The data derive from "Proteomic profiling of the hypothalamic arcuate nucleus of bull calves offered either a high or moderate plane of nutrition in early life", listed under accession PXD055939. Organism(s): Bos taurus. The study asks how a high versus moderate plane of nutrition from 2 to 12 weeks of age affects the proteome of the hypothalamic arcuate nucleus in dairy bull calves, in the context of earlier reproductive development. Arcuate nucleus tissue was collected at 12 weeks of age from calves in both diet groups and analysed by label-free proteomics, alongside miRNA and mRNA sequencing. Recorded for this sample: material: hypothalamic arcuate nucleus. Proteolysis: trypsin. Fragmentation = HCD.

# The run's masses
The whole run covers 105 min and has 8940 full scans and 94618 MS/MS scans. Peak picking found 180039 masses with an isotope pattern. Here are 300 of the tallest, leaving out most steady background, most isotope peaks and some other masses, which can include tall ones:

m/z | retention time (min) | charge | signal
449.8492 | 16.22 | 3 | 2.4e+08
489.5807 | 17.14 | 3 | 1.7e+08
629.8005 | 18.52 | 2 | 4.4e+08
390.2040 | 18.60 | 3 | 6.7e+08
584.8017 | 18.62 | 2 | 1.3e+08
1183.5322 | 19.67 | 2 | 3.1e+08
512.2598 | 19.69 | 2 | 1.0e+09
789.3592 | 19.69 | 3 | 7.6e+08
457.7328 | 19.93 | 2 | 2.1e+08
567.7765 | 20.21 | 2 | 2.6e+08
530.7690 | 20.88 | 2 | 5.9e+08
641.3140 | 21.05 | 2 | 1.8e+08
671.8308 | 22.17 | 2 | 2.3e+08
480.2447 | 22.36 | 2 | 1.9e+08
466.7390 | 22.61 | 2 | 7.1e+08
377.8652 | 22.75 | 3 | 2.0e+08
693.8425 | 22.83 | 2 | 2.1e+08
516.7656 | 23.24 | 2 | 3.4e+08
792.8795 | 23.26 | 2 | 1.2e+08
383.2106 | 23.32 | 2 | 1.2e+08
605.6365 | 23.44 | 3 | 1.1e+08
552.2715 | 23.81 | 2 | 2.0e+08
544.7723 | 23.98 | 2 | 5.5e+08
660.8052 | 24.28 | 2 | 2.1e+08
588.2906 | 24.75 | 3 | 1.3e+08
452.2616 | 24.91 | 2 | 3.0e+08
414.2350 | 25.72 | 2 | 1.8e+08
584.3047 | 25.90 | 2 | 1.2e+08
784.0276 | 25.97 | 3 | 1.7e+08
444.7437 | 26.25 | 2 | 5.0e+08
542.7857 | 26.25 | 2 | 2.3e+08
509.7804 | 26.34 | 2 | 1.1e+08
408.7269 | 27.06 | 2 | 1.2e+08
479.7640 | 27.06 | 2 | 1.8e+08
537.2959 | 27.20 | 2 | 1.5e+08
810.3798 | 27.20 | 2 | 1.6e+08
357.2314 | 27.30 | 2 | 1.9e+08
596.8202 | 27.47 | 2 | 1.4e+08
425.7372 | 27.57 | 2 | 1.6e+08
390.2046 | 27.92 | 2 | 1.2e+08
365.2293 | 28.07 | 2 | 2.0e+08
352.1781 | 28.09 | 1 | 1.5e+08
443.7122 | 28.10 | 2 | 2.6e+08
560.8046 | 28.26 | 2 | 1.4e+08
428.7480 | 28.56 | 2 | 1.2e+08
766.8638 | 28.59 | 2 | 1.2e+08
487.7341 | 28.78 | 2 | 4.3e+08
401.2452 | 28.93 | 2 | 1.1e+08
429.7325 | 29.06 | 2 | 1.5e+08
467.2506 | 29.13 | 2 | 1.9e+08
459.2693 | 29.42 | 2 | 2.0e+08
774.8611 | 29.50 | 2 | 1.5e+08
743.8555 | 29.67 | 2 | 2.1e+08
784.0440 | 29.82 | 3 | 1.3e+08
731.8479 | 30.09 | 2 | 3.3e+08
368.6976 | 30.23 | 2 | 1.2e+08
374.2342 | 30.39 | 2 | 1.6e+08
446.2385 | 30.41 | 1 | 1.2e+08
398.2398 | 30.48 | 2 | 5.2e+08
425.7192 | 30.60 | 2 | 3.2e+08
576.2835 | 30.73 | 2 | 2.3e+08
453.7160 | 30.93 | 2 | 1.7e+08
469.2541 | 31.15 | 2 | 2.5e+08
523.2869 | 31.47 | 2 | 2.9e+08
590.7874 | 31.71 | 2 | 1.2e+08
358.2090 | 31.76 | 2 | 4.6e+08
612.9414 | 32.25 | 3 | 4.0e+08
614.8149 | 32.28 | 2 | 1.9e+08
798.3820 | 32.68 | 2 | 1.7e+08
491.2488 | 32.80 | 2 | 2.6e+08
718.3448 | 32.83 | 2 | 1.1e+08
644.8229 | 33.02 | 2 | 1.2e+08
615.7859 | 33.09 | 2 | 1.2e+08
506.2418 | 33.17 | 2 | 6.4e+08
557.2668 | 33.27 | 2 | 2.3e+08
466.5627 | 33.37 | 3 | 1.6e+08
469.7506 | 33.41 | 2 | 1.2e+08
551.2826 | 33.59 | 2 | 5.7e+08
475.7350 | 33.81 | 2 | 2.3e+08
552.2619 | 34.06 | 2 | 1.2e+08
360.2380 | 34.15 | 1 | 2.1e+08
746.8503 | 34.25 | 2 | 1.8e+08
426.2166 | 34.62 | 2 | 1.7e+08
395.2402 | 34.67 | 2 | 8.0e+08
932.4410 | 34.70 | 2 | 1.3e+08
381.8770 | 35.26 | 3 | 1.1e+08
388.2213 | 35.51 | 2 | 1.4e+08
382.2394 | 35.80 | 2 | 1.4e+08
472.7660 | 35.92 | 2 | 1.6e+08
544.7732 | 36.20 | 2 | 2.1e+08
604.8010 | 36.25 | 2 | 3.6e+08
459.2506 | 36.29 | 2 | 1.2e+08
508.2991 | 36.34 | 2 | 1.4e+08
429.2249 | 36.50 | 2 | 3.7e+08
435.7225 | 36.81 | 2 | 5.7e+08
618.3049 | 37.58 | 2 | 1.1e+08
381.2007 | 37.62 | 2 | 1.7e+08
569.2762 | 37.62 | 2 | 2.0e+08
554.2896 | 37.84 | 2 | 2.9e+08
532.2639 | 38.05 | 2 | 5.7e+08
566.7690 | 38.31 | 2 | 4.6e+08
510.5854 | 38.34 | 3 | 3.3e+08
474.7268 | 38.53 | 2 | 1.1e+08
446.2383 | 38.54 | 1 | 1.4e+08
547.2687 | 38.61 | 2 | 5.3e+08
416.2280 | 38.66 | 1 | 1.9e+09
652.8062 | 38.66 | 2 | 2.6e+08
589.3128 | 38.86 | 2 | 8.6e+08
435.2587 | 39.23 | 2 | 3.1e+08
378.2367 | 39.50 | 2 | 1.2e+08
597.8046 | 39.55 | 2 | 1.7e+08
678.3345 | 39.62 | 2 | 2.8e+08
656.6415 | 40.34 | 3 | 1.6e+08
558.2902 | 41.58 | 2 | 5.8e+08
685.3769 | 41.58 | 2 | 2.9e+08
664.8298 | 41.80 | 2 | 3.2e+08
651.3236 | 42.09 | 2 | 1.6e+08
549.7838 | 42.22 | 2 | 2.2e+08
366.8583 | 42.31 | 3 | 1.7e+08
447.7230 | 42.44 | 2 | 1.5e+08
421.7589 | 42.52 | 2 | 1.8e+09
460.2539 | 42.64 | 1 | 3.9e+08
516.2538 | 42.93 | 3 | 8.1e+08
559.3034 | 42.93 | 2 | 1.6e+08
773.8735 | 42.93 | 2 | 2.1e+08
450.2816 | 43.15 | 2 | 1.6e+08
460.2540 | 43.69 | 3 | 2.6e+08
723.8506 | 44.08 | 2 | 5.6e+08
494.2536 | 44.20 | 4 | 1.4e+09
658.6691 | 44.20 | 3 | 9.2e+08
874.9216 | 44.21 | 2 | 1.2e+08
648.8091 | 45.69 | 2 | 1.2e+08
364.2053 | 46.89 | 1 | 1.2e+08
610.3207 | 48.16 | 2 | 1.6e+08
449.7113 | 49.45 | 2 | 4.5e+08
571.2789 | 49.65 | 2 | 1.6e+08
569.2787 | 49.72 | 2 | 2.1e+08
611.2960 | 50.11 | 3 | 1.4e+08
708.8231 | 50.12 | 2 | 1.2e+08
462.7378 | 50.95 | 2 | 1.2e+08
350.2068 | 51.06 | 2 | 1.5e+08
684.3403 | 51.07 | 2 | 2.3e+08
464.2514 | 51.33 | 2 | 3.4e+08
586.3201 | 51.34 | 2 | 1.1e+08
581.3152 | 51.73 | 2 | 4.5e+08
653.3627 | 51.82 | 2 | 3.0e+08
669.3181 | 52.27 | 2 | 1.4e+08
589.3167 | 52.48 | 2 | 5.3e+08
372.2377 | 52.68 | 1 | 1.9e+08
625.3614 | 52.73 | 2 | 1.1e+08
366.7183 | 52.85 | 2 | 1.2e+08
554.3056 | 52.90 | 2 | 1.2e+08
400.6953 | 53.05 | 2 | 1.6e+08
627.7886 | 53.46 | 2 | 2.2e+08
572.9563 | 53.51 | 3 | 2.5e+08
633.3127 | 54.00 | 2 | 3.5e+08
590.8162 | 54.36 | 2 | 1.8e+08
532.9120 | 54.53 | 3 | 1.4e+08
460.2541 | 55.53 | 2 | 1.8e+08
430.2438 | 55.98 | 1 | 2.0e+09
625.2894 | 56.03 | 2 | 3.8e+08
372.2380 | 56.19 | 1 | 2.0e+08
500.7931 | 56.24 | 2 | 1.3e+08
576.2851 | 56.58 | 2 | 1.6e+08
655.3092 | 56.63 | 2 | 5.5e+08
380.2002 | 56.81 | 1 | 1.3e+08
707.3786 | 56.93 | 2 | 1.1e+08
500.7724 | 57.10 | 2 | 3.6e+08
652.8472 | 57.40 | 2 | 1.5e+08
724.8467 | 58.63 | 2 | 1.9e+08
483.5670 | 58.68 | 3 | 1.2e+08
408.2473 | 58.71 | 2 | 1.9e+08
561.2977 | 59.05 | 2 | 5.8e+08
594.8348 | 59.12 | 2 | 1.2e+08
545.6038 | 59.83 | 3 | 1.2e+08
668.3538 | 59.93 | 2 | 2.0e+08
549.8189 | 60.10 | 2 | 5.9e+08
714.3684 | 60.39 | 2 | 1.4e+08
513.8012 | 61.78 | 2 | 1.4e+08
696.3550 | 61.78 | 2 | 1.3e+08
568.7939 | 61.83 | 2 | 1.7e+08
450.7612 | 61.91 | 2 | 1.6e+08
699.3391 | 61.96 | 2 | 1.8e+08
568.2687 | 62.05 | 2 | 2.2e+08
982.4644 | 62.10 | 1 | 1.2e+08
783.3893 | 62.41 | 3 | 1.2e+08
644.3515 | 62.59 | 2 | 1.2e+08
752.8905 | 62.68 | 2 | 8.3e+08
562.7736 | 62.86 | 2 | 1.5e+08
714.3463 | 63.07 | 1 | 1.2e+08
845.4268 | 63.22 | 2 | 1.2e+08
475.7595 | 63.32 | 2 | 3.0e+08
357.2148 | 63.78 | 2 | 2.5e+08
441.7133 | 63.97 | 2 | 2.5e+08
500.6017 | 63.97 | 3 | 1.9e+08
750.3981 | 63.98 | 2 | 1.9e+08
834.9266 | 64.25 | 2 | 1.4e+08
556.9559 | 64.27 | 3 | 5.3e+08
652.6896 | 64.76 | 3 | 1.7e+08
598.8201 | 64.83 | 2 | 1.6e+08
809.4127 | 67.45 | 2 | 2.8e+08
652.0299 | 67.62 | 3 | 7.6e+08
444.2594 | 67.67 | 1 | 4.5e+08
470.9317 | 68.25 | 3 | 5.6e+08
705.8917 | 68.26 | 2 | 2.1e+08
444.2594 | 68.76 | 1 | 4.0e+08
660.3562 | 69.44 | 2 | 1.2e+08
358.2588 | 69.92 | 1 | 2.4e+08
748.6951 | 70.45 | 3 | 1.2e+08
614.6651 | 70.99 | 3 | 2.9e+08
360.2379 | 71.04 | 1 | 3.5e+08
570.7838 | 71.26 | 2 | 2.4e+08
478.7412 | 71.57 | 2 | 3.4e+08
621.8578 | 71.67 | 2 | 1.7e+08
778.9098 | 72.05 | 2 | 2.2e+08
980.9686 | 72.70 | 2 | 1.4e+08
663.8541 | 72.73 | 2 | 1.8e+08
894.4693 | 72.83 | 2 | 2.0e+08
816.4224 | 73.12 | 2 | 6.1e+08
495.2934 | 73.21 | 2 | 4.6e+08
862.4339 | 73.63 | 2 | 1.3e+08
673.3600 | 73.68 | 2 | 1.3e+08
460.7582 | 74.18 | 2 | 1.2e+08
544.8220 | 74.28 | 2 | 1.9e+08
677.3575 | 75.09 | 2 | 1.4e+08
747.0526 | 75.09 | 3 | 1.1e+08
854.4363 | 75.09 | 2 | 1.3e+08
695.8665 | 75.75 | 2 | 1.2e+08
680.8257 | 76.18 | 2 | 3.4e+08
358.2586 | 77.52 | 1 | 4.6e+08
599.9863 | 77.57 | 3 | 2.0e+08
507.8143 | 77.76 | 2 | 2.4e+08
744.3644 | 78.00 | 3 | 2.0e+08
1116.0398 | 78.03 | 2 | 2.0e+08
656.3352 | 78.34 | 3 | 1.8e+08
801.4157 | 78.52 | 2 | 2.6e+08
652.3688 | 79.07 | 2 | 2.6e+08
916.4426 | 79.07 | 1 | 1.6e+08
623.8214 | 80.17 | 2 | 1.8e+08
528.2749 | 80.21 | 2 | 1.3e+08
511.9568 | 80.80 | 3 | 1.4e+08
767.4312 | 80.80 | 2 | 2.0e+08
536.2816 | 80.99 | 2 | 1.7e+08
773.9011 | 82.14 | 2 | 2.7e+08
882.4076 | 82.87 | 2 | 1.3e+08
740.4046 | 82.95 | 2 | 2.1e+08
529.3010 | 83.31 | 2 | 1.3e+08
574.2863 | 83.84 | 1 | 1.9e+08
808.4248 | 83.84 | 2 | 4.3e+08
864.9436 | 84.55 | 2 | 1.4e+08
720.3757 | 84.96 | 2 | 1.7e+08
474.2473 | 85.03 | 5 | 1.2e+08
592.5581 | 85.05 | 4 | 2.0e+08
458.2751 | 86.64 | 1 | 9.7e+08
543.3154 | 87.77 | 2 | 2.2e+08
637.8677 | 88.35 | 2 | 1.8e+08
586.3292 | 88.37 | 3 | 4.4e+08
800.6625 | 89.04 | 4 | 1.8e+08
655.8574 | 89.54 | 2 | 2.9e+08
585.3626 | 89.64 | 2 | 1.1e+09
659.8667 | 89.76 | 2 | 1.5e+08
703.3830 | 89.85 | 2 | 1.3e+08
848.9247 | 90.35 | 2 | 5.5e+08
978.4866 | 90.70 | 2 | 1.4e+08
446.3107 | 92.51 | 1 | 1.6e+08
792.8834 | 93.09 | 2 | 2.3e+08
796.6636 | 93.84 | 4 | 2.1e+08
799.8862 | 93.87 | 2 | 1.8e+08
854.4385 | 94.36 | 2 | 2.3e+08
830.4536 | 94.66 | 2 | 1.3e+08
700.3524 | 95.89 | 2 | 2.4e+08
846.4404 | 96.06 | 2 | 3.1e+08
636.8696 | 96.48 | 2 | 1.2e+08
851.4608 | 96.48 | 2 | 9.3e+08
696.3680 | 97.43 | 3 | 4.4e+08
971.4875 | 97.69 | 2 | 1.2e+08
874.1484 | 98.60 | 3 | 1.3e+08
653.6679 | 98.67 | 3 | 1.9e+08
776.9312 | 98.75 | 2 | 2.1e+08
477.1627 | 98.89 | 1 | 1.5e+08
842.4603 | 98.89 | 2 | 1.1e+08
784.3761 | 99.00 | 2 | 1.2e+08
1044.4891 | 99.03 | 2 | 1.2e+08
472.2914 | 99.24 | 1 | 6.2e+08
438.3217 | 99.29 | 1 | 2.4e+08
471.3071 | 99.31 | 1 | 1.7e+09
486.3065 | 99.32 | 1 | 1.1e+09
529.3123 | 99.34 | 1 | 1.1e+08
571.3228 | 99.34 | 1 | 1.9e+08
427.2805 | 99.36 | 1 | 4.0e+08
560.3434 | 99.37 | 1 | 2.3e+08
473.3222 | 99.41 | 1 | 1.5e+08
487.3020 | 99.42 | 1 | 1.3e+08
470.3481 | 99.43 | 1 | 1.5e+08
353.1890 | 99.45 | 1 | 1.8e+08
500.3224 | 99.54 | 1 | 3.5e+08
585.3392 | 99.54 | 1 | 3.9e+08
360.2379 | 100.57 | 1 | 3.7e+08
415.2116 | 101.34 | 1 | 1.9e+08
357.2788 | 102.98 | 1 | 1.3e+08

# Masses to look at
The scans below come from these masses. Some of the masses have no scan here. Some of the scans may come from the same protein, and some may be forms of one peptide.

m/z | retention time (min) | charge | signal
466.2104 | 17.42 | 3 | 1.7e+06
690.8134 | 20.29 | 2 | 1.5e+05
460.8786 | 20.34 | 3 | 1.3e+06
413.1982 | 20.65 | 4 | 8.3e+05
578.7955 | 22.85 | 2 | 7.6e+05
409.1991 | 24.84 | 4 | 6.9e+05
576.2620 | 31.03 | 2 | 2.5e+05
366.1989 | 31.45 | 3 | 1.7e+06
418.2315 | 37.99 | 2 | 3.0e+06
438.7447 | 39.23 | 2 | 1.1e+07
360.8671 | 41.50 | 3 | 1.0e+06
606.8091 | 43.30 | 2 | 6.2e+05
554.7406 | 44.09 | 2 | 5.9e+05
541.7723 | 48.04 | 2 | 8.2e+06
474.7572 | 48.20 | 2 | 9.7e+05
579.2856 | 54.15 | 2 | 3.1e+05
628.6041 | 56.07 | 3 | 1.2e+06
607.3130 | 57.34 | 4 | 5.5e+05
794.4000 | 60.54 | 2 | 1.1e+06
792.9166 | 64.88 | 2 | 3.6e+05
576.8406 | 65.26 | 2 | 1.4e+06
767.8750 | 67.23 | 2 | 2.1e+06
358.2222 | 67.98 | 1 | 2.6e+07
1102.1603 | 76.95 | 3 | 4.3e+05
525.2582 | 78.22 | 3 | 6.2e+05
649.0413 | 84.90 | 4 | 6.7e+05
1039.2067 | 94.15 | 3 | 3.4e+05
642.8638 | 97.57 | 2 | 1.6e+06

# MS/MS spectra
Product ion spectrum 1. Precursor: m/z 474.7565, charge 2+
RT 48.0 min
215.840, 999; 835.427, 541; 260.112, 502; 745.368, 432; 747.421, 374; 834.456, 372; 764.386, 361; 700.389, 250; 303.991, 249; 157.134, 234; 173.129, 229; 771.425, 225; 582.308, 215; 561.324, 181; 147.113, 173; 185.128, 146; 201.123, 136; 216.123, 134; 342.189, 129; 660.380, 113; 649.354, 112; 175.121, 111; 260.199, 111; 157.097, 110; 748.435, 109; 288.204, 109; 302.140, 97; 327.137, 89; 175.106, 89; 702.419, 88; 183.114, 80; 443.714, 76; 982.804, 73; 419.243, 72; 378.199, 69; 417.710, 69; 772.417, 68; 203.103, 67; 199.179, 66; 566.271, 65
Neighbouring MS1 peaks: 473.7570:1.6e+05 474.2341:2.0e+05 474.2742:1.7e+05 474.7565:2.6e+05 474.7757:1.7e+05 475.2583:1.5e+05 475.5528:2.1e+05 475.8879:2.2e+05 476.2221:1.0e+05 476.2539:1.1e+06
Best candidate: IADLM(ox)ELK
Conf.: firm, 99%
From: Uncharacterized protein (IFI16, A0A3Q1MUY5)
What each peak is: 835.427 [y7], 764.386 [y6], 700.389 [y6-CH4SO], 157.134 [a2], 771.425 [y7-CH4SO], 147.113 [y1], 185.128 [b2], 649.354 [y5], 260.199 [y2]

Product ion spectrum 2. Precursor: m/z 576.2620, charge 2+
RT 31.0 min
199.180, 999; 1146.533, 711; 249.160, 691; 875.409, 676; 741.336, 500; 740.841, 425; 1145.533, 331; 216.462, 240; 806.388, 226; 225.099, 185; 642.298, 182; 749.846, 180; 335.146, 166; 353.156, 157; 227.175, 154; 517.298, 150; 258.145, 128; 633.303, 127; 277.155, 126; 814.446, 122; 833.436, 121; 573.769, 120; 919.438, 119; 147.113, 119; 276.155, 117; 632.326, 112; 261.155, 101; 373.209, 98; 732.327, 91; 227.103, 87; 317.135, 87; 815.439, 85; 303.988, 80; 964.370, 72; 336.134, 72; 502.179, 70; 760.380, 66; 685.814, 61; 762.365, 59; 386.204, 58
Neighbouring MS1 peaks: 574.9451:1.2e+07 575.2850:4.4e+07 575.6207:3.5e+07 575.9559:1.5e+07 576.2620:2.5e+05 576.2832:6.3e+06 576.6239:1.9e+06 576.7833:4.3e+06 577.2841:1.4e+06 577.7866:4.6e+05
Best candidate: not identified

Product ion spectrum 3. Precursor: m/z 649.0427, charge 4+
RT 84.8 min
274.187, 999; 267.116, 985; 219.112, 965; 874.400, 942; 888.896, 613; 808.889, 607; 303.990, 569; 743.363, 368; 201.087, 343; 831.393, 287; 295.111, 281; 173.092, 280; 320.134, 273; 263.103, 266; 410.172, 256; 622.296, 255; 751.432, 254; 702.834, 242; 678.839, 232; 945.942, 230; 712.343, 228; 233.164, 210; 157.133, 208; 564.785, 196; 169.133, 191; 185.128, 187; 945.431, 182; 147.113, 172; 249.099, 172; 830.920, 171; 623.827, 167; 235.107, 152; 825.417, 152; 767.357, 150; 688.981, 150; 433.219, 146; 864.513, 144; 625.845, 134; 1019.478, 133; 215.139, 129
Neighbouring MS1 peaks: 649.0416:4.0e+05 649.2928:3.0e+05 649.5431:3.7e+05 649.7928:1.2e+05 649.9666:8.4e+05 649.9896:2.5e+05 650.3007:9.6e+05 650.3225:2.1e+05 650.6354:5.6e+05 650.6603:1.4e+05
Best candidate: YMFDFLDEQADQHQIHDADVR
Conf.: good, 90%
From: Plexin-A1 (PLXNA1, E1BFR4)
What each peak is: 274.187 [y2], 267.116 [a2], 888.896 [y15^2], 831.393 [y14^2], 295.111 [b2], 410.172 [int. FDF], 702.834 [y12^2], 712.343 [y6], 945.431 [y16^2], 825.417 [y7]

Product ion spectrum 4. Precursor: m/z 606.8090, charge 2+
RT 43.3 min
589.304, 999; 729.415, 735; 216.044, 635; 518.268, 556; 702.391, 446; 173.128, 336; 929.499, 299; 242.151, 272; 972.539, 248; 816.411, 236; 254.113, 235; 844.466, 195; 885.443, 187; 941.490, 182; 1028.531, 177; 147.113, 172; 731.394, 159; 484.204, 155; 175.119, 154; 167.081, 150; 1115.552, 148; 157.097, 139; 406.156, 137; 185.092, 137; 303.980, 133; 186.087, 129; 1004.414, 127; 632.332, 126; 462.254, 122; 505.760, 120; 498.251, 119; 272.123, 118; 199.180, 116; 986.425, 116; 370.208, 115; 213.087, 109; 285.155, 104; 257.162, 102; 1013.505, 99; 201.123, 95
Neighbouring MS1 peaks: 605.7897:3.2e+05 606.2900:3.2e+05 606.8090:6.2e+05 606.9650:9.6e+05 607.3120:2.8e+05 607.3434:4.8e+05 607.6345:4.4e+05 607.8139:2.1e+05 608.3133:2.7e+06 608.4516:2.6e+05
Best candidate: PSSPDPGILSDK
Conf.: firm, 99%
From: Calcium-independent phospholipase A2-gamma (PNPLA8, A0AAA9RYE9)
What each peak is: 729.415 [y7], 254.113 [b3-H2O], 941.490 [y9], 1028.531 [y10], 147.113 [y1], 484.204 [b5], 167.081 [b2-H2O], 1115.552 [y11], 157.097 [a2], 185.092 [b2], 462.254 [y4], 505.760 [y10-H2O^2], 272.123 [b3]

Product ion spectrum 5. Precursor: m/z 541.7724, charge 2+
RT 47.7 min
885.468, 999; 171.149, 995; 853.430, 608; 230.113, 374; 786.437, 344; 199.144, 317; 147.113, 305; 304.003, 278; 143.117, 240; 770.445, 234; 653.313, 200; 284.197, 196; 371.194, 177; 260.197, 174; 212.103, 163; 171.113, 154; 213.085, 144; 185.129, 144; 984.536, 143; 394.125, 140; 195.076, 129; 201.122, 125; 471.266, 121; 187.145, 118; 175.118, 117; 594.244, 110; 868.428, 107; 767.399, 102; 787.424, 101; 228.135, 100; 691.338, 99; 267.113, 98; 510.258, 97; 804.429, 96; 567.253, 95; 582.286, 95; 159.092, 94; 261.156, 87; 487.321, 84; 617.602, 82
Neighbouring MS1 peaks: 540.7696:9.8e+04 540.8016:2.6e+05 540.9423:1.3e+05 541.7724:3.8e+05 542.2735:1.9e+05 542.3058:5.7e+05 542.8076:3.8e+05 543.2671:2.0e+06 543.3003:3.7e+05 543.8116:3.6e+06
Best candidate: TQSIYDDLK
Conf.: good, 95%
From: Amino acid transporter (SLC1A2, A0AAA9S3R5)
What each peak is: 853.430 [y7], 230.113 [b2], 147.113 [y1], 653.313 [y5], 260.197 [y2], 212.103 [b2-H2O], 213.085 [b2-NH3], 394.125 [int. YDD]

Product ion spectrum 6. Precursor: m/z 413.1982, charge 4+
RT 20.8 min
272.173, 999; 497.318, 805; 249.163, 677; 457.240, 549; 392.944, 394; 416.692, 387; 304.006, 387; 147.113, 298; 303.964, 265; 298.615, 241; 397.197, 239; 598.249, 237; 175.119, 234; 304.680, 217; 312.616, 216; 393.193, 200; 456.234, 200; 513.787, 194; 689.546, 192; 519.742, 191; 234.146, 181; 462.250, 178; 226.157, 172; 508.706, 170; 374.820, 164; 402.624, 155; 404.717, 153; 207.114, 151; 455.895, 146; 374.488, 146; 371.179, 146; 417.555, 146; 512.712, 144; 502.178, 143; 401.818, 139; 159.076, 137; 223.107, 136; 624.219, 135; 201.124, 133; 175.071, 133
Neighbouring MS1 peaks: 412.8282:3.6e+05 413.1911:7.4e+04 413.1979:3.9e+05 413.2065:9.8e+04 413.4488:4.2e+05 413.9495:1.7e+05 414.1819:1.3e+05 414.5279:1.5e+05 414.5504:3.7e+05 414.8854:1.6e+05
Best candidate: M(ox)HDSHLSAEEPKPR
Conf.: firm, 99%
From: Amino acid transporter (SLC1A2, A0AAA9S3R5)
What each peak is: 272.173 [y2], 497.318 [y4], 249.163 [y4^2], 457.240 [y8^2], 397.197 [precursor-CH4SO^4], 175.119 [y1], 304.680 [y5-H2O^2], 312.616 [b5^2], 456.234 [y12^3+i], 513.787 [y9^2], 226.157 [int. PK], 404.717 [y7-H2O^2], 455.895 [y12^3], 417.555 [y11^3], 512.712 [b9^2], 159.076 [int. SA], 624.219 [b5], 201.124 [int. LS]

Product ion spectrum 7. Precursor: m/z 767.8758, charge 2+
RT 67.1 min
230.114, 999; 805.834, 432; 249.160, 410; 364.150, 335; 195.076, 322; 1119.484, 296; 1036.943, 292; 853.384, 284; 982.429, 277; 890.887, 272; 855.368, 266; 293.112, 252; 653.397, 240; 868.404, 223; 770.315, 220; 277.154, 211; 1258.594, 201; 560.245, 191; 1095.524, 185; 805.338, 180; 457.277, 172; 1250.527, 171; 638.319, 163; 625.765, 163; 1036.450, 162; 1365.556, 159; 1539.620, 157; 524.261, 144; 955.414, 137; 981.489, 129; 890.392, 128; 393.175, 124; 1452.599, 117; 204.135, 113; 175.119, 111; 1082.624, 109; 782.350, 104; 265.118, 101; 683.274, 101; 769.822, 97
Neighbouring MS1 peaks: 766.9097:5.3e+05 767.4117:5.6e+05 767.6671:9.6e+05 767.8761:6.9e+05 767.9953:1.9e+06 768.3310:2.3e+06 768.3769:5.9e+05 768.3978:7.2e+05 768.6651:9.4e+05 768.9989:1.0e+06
Best candidate: LYYNLDDTAYVGK
Conf.: good, 90%
From: Lipoamide acyltransferase component of branched-chain alpha-keto acid dehydrogenase complex, mitochondrial (DBT, P11181)
What each peak is: 249.160 [a2], 868.404 [y8], 277.154 [b2], 1258.594 [y11], 1095.524 [y10], 981.489 [y9], 204.135 [y2]

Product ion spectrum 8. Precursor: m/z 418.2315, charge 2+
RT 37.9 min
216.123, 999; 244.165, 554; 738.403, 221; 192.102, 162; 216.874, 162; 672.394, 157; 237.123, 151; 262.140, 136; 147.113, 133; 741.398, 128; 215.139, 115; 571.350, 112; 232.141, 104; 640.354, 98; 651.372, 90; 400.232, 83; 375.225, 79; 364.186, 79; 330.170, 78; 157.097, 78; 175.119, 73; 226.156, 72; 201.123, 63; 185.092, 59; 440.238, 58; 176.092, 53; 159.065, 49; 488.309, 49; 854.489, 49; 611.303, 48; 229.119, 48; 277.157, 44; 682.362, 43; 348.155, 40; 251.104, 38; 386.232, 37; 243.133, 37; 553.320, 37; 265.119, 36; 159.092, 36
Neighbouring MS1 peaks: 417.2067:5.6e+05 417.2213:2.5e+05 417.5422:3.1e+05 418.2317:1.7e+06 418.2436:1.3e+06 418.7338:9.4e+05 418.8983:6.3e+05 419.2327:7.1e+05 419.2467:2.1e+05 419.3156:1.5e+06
Best candidate: PSYLIDK
Conf.: good, 90%
Alternatives: YTDLVPK (speculative, 5%)
What each peak is (best match): 738.403 [y6], 262.140 [y2], 147.113 [y1], 651.372 [y5], 375.225 [y3], 157.097 [a2], 185.092 [b2], 488.309 [y4], 348.155 [b3]
Likely interfering peptide: IESALTSLHQR [z=3] - 175.119 [y1], 243.133 [b2], 440.238 [y3], 553.320 [y4], 640.354 [y5], 741.398 [y6], 854.489 [y7]

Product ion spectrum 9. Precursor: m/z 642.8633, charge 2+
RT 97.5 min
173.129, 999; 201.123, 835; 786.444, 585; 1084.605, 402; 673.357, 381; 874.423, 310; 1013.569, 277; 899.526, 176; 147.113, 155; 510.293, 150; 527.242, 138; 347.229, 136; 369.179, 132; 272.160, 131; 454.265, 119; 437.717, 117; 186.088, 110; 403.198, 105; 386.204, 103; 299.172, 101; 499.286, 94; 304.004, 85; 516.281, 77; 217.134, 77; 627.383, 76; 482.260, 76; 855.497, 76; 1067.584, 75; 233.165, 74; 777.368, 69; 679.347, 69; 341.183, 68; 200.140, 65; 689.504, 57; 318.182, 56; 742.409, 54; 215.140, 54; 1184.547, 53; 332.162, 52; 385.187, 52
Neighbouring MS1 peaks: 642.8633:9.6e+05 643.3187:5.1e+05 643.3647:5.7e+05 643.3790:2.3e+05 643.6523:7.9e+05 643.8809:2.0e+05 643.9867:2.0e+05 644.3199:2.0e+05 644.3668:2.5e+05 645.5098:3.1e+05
Best candidate: SLANIIYYSLK
Conf.: firm, 99%
From: ATP synthase F(1) complex subunit gamma, mitochondrial (ATP5F1C, P05631)
What each peak is: 173.129 [a2], 201.123 [b2], 786.444 [y6], 1084.605 [y9], 673.357 [y5], 1013.569 [y8], 899.526 [y7], 147.113 [y1], 510.293 [y4], 347.229 [y3], 369.179 [b4-NH3], 272.160 [b3], 186.088 [int. AN], 386.204 [b4], 299.172 [int. LAN], 499.286 [b5], 482.260 [b5-NH3], 1067.584 [y9-NH3]

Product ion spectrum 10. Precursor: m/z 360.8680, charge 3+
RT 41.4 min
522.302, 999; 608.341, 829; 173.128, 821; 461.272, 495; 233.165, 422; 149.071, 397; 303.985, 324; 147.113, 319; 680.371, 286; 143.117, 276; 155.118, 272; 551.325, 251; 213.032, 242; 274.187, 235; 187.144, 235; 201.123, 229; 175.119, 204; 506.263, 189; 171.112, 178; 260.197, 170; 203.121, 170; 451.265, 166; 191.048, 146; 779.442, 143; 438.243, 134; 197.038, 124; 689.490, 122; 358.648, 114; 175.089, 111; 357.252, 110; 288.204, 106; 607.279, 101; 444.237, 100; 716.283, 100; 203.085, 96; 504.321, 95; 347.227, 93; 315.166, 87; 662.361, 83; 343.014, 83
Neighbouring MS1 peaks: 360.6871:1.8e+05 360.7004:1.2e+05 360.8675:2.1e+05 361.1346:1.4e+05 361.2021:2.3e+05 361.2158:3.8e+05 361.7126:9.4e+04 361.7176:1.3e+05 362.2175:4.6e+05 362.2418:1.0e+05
Best candidate: VMAVELGPHK
Conf.: good, 90%
From: L-xylulose reductase (DCXR, Q1JP75)
What each peak is: 147.113 [y1], 680.371 [y6], 551.325 [y5], 203.121 [a2], 779.442 [y7], 438.243 [y4], 662.361 [y6-H2O]

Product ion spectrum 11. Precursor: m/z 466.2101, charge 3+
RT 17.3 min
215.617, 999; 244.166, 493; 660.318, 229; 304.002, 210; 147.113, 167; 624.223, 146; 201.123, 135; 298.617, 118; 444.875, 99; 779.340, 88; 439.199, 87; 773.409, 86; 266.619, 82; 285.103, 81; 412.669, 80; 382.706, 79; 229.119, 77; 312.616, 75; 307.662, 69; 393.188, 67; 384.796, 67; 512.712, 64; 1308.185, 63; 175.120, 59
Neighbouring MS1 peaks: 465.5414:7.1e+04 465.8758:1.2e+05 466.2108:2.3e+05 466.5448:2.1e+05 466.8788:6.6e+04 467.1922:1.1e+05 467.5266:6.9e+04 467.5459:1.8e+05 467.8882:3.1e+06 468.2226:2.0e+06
Relative to scan 6, this peptide measures about 253.16 Da lighter. Recurring here: scan 6's b5, b5^2 and b9^2. Shifted by that mass: that scan's y4 to 244.166 (y2 here).
Best candidate: M(ox)HDSHLSAEEPK
Conf.: firm, 99%
From: Amino acid transporter (SLC1A2, A0AAA9S3R5)
What each peak is: 244.166 [y2], 660.318 [y6], 147.113 [y1], 624.223 [b5], 444.875 [precursor-CH4SO^3], 773.409 [y7], 285.103 [b2], 412.669 [b7^2], 312.616 [b5^2], 512.712 [b9^2]

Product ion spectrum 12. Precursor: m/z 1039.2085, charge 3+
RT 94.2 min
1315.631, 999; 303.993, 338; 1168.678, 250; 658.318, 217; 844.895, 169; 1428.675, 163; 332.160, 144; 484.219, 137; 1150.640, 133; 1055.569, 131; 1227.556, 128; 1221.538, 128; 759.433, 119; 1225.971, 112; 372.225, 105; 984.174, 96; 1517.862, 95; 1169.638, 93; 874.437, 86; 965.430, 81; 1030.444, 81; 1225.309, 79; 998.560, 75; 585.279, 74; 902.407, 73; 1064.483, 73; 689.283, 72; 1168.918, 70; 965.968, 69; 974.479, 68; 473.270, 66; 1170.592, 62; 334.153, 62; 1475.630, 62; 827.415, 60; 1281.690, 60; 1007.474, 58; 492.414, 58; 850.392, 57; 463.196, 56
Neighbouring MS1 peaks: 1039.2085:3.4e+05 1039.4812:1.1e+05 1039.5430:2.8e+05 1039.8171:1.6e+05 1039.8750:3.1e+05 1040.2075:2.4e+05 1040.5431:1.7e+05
Best candidate: LSLEQSQVLGIPAYSTIPTENC(cam)LQTPQK
Conf.: good, 90%
From: Uncharacterized protein (IFI16, A0A3Q1MUY5)
What each peak is: 1315.631 [y11], 1168.678 [b11], 658.318 [y11^2], 332.160 [int. PAY], 1150.640 [b11-H2O], 1055.569 [b10], 372.225 [y3], 874.437 [y7], 998.560 [b9], 965.968 [y17-NH3^2], 974.479 [y17^2], 473.270 [y4]

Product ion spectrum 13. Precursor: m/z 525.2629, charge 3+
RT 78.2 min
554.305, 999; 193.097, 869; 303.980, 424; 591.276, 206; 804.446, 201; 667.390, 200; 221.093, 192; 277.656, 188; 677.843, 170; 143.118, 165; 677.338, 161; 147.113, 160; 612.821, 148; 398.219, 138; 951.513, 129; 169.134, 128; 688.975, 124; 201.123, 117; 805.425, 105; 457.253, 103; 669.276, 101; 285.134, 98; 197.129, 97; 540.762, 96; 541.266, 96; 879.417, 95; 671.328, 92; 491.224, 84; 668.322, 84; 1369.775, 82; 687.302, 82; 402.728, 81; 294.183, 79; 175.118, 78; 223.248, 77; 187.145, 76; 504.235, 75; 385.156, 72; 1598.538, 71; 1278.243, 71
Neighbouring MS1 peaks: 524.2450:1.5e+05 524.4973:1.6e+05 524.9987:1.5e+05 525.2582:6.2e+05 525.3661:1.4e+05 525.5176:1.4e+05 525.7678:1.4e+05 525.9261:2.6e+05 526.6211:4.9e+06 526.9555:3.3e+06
Best candidate: GYEC(cam)LFHLPGGPAR
Conf.: good, 90%
From: Plexin-A1 (PLXNA1, E1BFR4)
What each peak is: 554.305 [y6], 193.097 [a2], 804.446 [y8], 667.390 [y7], 221.093 [b2], 277.656 [y6^2], 677.843 [y12^2+i], 677.338 [y12^2], 612.821 [y11^2], 398.219 [int. LFH], 951.513 [y9], 457.253 [y5], 285.134 [int. FH], 402.728 [y8^2], 175.118 [y1]

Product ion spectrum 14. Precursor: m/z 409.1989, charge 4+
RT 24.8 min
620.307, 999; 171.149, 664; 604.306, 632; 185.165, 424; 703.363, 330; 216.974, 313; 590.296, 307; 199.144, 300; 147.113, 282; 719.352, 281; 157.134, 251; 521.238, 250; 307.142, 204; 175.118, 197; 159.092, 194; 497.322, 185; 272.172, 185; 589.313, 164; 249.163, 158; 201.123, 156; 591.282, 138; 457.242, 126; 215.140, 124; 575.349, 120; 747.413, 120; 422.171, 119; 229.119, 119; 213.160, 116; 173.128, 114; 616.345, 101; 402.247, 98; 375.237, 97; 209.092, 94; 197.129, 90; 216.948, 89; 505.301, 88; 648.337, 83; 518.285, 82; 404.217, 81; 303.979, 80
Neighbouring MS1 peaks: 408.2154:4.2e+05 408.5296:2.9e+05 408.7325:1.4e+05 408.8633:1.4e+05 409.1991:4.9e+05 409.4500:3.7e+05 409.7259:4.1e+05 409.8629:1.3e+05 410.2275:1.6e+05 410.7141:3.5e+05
Against scan 6, the neutral mass is about 16.00 Da lighter. Shared peaks include that scan's y1, y2, y4, y4^2 and y8^2.
Best candidate: MHDSHLSAEEPKPR
Conf.: good, 90%
From: Amino acid transporter (SLC1A2, A0AAA9S3R5)
What each peak is: 175.118 [y1], 497.322 [y4], 272.172 [y2], 249.163 [y4^2], 457.242 [y8^2]

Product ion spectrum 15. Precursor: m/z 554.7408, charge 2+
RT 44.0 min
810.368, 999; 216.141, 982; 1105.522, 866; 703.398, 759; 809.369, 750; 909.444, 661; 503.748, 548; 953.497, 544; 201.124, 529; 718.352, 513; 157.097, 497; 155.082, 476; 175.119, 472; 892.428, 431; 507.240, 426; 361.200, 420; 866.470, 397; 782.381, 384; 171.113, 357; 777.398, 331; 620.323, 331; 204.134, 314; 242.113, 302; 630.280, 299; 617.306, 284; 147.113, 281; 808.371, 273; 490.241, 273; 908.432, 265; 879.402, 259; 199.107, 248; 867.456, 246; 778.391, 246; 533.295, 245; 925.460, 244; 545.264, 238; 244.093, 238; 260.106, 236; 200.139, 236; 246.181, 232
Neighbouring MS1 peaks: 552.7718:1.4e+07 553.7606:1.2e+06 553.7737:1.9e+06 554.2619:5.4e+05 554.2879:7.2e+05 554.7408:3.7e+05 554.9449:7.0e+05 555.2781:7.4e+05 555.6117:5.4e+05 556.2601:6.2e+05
Best candidate: AGDM(ox)DLEWR
Conf.: good, 90%
From: Plexin-A1 (PLXNA1, E1BFR4)
What each peak is: 718.352 [y5], 175.119 [y1], 361.200 [y2], 490.241 [y3], 244.093 [b3]
Likely interfering peptide: GPSYGLSAEVK [z=2] - 147.113 [y1], 155.082 [b2], 242.113 [b3], 246.181 [y2], 533.295 [y5], 703.398 [y7], 953.497 [y9]

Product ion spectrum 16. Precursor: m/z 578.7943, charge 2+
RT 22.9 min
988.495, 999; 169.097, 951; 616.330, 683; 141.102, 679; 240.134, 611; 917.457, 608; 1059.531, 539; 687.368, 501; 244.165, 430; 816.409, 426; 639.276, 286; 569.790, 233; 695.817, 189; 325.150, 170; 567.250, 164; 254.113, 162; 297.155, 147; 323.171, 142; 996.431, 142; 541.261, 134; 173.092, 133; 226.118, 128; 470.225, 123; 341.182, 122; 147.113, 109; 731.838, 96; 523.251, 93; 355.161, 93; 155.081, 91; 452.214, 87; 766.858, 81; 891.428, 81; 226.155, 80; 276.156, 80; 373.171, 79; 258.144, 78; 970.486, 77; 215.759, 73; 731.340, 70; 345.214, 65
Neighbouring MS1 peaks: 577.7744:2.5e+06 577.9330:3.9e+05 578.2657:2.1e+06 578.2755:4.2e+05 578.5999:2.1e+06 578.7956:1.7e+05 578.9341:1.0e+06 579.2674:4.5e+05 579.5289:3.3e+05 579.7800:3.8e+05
Best candidate: APGERSM(ox)APPK
Conf.: tentative, 45%
From: [F-actin]-monooxygenase MICAL2 (MICAL2, F1MF74), if the peptide is right
What each peak is: 988.495 [y9], 169.097 [b2], 141.102 [a2], 244.165 [y2], 569.790 [precursor-H2O^2], 226.118 [b3], 147.113 [y1], 355.161 [b4], 226.155 [y2-H2O], 373.171 [b7^2], 970.486 [y9-H2O]

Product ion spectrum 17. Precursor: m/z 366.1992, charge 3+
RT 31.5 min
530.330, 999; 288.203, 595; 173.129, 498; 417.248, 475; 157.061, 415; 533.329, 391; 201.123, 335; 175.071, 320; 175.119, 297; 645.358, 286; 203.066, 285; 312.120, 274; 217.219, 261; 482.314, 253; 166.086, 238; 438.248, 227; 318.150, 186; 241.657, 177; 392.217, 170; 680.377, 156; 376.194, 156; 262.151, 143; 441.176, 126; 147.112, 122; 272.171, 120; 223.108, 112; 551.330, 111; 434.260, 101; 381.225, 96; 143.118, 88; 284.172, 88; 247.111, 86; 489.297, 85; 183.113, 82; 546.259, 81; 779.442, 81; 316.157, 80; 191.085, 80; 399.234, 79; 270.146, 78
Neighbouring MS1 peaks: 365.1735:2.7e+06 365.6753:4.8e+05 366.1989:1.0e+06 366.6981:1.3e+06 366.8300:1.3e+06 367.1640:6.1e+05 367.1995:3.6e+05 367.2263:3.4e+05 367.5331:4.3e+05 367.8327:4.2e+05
Relative to scan 10, the neutral mass is about 15.99 Da heavier. The peaks in common include scan 10's y1, y4, y5, y6 and y7.
Best candidate: VM(ox)AVELGPHK
Conf.: good, 90%
From: L-xylulose reductase (DCXR, Q1JP75)
What each peak is: 438.248 [y4], 318.150 [b3], 680.377 [y6], 147.112 [y1], 551.330 [y5], 381.225 [y3], 284.172 [y2], 247.111 [b2], 183.113 [b2-CH4SO], 546.259 [b5], 779.442 [y7]

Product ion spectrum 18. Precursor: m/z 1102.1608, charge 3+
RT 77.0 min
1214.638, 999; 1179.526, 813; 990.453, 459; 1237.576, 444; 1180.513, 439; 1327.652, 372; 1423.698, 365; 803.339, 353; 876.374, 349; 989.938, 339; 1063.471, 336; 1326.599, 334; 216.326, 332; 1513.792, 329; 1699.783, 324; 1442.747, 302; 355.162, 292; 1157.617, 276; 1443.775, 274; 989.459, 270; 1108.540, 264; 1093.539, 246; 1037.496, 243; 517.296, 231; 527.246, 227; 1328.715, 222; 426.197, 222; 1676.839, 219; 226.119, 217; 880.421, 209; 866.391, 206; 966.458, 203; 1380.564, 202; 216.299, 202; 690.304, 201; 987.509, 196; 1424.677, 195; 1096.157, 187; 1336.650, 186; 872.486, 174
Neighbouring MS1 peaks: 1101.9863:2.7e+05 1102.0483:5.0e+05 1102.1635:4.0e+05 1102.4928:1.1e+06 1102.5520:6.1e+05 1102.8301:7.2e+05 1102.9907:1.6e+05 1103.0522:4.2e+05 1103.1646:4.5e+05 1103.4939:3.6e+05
Best candidate: EAEEEFWHGQHPQPYIFPESPGGTSYER
Conf.: tentative, 60%
From: NADH dehydrogenase [ubiquinone] 1 beta subcomplex subunit 9 (NDUFB9, Q02369), if the peptide is right
What each peak is: 1179.526 [y11], 803.339 [b13^2], 989.938 [b16^2], 1063.471 [b17^2], 1326.599 [y12], 1699.783 [y15], 866.391 [y8], 1380.564 [b11], 1096.157 [precursor-H2O^3]
Likely interfering peptide: EMEENFSVEAANYQDTIGR [z=2] - 966.458 [y8], 1037.496 [y9], 1108.540 [y10], 1237.576 [y11], 1336.650 [y12]

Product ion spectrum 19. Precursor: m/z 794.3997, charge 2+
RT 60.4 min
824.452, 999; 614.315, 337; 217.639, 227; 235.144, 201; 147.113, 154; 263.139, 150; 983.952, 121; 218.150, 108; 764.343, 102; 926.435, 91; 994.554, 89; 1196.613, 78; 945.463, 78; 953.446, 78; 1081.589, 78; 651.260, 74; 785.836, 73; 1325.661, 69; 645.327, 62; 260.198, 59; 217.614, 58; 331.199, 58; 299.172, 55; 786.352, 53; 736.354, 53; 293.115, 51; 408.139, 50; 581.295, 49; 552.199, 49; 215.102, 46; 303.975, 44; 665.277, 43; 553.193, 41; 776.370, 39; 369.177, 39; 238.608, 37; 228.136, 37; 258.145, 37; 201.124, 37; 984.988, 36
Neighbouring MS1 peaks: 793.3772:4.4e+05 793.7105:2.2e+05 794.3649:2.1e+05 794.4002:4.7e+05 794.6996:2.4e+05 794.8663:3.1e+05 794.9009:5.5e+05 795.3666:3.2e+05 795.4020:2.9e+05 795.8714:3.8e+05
Best candidate: VYEDSGIPLPADSPK
Conf.: firm, 99%
From: BPTF-associated chromatin complex component 1 (BACC1, Q32LD1)
What each peak is: 824.452 [y8], 614.315 [y6], 235.144 [a2], 147.113 [y1], 263.139 [b2], 764.343 [b7], 994.554 [y10], 1196.613 [y12], 1081.589 [y11], 651.260 [b6], 1325.661 [y13], 331.199 [y3], 736.354 [y14-NH3^2], 293.115 [int. YE], 408.139 [int. YED], 581.295 [int. PLPADS], 258.145 [int. SGI]

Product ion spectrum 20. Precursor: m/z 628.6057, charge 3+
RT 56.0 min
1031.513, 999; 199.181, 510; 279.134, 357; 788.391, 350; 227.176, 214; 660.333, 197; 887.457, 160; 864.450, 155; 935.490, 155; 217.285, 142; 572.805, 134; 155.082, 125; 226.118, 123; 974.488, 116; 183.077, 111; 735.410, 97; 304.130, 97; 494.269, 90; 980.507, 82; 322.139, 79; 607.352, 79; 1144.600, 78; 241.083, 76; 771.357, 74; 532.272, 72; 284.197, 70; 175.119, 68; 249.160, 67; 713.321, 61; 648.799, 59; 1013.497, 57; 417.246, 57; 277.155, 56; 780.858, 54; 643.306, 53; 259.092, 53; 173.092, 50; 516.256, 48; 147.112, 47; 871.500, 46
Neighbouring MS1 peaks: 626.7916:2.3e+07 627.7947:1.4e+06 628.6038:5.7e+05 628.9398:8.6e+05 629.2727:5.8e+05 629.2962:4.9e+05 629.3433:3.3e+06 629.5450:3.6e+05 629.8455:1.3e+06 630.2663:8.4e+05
Best candidate: EAEEEFWHGQHPQPY
Conf.: tentative, 60%
From: NADH dehydrogenase [ubiquinone] 1 beta subcomplex subunit 9 (NDUFB9, Q02369), if the peptide is right
What each peak is: 279.134 [y2], 183.077 [b2-H2O], 713.321 [y11^2], 648.799 [y10^2], 173.092 [a2]

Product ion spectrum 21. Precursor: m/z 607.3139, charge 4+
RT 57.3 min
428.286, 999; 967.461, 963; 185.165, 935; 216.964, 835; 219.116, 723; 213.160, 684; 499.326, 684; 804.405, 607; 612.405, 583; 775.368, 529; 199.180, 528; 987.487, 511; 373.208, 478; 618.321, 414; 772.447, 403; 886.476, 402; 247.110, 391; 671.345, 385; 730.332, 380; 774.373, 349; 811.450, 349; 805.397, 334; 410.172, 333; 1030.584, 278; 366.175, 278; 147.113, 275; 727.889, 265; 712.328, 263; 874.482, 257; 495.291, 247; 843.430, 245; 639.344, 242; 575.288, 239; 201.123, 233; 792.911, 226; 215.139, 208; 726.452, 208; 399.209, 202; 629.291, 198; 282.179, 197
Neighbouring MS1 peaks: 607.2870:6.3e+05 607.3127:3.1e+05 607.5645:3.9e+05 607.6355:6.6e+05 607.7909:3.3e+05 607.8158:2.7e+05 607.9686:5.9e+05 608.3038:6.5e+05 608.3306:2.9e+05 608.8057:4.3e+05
Best candidate: KQDAGETIELTEDGKPLEVPEK
Conf.: good, 90%
From: Vesicular glutamate transporter 2 (SLC17A6, A6QLI1)
What each peak is: 373.208 [y3], 671.345 [y12^2], 730.332 [b7], 811.450 [y7], 147.113 [y1], 727.889 [y13^2], 712.328 [b7-H2O], 843.430 [b8], 575.288 [y21^4], 629.291 [b6]

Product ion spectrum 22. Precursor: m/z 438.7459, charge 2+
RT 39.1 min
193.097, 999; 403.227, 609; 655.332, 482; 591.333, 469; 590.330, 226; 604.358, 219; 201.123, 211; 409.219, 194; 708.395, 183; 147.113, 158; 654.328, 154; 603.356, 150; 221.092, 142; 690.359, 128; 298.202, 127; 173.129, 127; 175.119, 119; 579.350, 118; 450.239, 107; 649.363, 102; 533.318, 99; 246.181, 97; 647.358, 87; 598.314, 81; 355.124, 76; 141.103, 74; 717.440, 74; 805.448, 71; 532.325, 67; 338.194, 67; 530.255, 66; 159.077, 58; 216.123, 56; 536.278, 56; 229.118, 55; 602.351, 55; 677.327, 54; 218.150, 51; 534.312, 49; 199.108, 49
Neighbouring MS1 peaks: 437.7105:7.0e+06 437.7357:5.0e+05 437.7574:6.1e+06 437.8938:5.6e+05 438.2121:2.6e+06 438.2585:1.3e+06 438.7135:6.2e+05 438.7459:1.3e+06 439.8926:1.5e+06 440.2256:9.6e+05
Best candidate: APESFVVK
Conf.: firm, 99%
From: ATP-dependent RNA helicase DDX1 (DDX1, Q0IIK5)
What each peak is: 403.227 [y7^2], 708.395 [y6], 147.113 [y1], 579.350 [y5], 246.181 [y2], 141.103 [a2], 805.448 [y7]

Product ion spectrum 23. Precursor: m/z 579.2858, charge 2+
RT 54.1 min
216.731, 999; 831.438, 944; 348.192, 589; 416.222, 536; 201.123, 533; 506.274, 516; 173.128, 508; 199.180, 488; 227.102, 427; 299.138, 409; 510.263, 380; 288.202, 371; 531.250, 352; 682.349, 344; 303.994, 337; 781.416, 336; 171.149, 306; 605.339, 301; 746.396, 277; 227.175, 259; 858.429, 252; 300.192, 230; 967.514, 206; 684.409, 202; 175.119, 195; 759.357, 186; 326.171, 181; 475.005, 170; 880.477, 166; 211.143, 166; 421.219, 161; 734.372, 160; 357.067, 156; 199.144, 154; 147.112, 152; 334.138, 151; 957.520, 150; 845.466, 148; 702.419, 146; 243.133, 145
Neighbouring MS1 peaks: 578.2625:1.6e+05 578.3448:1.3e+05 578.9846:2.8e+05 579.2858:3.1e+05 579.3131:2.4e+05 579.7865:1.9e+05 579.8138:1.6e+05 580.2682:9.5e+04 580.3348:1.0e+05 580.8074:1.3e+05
Best candidate: YYPEVPYAR
Conf.: firm, 99%
From: Anion exchange protein (SLC4A1, Q9XSW5)
What each peak is: 831.438 [y7], 416.222 [y7^2], 506.274 [y4], 299.138 [a2], 605.339 [y5], 175.119 [y1], 326.171 [int. PEV], 734.372 [y6]
Likely interfering peptide: IIEINGQSVVATPHEK [z=3] - 147.112 [y1], 227.175 [b2], 510.263 [y4], 682.349 [y6], 781.416 [y7], 967.514 [y9]

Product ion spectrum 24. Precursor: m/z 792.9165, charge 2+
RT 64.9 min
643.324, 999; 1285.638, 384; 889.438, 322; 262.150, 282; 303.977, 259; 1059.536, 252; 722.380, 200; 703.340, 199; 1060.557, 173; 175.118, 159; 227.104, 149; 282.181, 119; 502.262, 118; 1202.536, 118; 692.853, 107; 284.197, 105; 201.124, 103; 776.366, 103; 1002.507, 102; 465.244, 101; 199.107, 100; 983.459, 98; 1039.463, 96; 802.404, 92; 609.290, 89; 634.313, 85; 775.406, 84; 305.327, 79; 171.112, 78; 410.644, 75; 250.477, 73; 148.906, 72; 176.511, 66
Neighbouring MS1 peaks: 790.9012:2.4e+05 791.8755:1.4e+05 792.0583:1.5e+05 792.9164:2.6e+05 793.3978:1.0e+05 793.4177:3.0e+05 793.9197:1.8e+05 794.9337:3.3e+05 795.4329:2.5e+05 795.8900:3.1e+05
Best candidate: LSVPEGLSVSNPTER
Conf.: firm, 99%
From: Anion exchange protein (SLC4A1, Q9XSW5)
What each peak is: 643.324 [y12^2], 1285.638 [y12], 889.438 [y8], 1059.536 [y10], 703.340 [y6], 175.118 [y1], 227.104 [int. PE], 282.181 [b3-H2O], 502.262 [y4], 692.853 [y13^2], 201.124 [b2], 1002.507 [y9], 199.107 [int. PT], 802.404 [y7], 634.313 [y12-H2O^2], 171.112 [int. GL]

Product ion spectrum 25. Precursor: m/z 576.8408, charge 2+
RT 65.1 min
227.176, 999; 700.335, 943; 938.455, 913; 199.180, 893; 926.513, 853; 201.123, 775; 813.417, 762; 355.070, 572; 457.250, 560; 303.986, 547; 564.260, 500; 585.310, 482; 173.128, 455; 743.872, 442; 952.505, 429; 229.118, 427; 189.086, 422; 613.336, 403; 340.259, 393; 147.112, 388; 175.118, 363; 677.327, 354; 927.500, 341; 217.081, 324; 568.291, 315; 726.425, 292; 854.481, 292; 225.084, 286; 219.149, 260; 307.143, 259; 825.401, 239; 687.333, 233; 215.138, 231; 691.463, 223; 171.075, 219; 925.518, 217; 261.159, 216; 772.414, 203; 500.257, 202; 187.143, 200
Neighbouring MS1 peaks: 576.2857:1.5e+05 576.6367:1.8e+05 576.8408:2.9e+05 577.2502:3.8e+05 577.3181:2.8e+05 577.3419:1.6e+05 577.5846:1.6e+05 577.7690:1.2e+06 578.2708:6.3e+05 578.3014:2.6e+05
Best candidate: LLLLDQPANR
Conf.: firm, 99%
From: Plexin-A1 (PLXNA1, E1BFR4)
What each peak is: 227.176 [b2], 700.335 [y6], 199.180 [a2], 926.513 [y8], 813.417 [y7], 457.250 [y4], 585.310 [y5], 340.259 [b3], 175.118 [y1]

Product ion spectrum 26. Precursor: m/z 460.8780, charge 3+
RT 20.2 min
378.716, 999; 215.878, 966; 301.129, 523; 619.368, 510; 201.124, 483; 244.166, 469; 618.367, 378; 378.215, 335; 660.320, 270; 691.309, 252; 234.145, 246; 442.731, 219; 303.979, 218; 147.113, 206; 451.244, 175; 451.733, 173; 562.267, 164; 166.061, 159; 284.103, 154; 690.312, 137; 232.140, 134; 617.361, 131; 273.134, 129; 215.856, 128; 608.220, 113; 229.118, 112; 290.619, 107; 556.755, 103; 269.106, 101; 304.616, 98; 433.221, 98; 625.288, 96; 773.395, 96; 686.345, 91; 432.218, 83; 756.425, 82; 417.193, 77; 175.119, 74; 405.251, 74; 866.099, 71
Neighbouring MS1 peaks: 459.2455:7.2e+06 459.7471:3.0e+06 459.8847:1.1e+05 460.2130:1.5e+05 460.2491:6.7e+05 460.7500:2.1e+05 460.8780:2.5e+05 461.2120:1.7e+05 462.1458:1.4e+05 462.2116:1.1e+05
Relative to scan 11, the neutral mass is about 16.00 Da lighter. The peaks in common include scan 11's y1, y2, y6 and y7. Shifted by that mass, divided by the ion's charge: that scan's b2 to 269.106, b5 to 608.220, b5^2 to 304.616.
Best candidate: MHDSHLSAEEPK
Conf.: firm, 99%
From: Amino acid transporter (SLC1A2, A0AAA9S3R5)
What each peak is: 244.166 [y2], 660.320 [y6], 147.113 [y1], 608.220 [b5], 556.755 [y10^2], 269.106 [b2], 304.616 [b5^2], 625.288 [y11^2], 773.395 [y7]

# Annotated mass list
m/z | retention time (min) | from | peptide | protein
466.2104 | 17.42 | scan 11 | M(ox)HDSHLSAEEPK | SLC1A2
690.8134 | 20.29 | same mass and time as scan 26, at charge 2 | MHDSHLSAEEPK | SLC1A2
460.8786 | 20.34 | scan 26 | MHDSHLSAEEPK | SLC1A2
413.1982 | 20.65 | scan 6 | M(ox)HDSHLSAEEPKPR | SLC1A2
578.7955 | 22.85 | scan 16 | APGERSM(ox)APPK (only a guess) | MICAL2, if the peptide is right
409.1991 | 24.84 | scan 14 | MHDSHLSAEEPKPR | SLC1A2
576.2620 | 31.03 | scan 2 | unknown | -
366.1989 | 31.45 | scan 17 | VM(ox)AVELGPHK | DCXR
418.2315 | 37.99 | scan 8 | PSYLIDK | -
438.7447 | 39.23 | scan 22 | APESFVVK | DDX1
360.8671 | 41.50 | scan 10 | VMAVELGPHK | DCXR
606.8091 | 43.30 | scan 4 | PSSPDPGILSDK | PNPLA8
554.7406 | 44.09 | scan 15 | AGDM(ox)DLEWR | PLXNA1
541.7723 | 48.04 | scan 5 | TQSIYDDLK | SLC1A2
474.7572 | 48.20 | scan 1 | IADLM(ox)ELK | IFI16
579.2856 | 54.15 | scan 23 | YYPEVPYAR | SLC4A1
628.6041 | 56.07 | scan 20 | EAEEEFWHGQHPQPY (uncertain) | NDUFB9, if the peptide is right
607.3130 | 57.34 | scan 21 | KQDAGETIELTEDGKPLEVPEK | SLC17A6
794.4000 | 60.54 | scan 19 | VYEDSGIPLPADSPK | BACC1
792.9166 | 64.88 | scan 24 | LSVPEGLSVSNPTER | SLC4A1
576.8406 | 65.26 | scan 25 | LLLLDQPANR | PLXNA1
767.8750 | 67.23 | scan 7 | LYYNLDDTAYVGK | DBT
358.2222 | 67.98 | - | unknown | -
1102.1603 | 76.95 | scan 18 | EAEEEFWHGQHPQPYIFPESPGGTSYER (uncertain) | NDUFB9, if the peptide is right
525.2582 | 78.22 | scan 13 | GYEC(cam)LFHLPGGPAR | PLXNA1
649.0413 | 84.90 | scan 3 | YMFDFLDEQADQHQIHDADVR | PLXNA1
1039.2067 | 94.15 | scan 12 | LSLEQSQVLGIPAYSTIPTENC(cam)LQTPQK | IFI16
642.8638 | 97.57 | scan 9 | SLANIIYYSLK | ATP5F1C

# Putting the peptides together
- Scans 1 and 12: 2 peptides of Uncharacterized protein (IFI16, A0A3Q1MUY5). These scans cover residues 48-55 and 213-240 of its 467 residues.
- Scans 3, 13, 15 and 25: 4 peptides of Plexin-A1 (PLXNA1, E1BFR4). These scans cover residues 150-159, 774-787, 1584-1592 and 1750-1770 of its 1929 residues.
- Scans 5, 6, 11, 14 and 26: 3 peptides of Amino acid transporter (SLC1A2, A0AAA9S3R5). These scans cover residues 62-75 and 563-571 of its 618 residues.
- Scans 23 and 24: 2 peptides of Anion exchange protein (SLC4A1, Q9XSW5). These scans cover residues 650-664 and 836-844 of its 930 residues.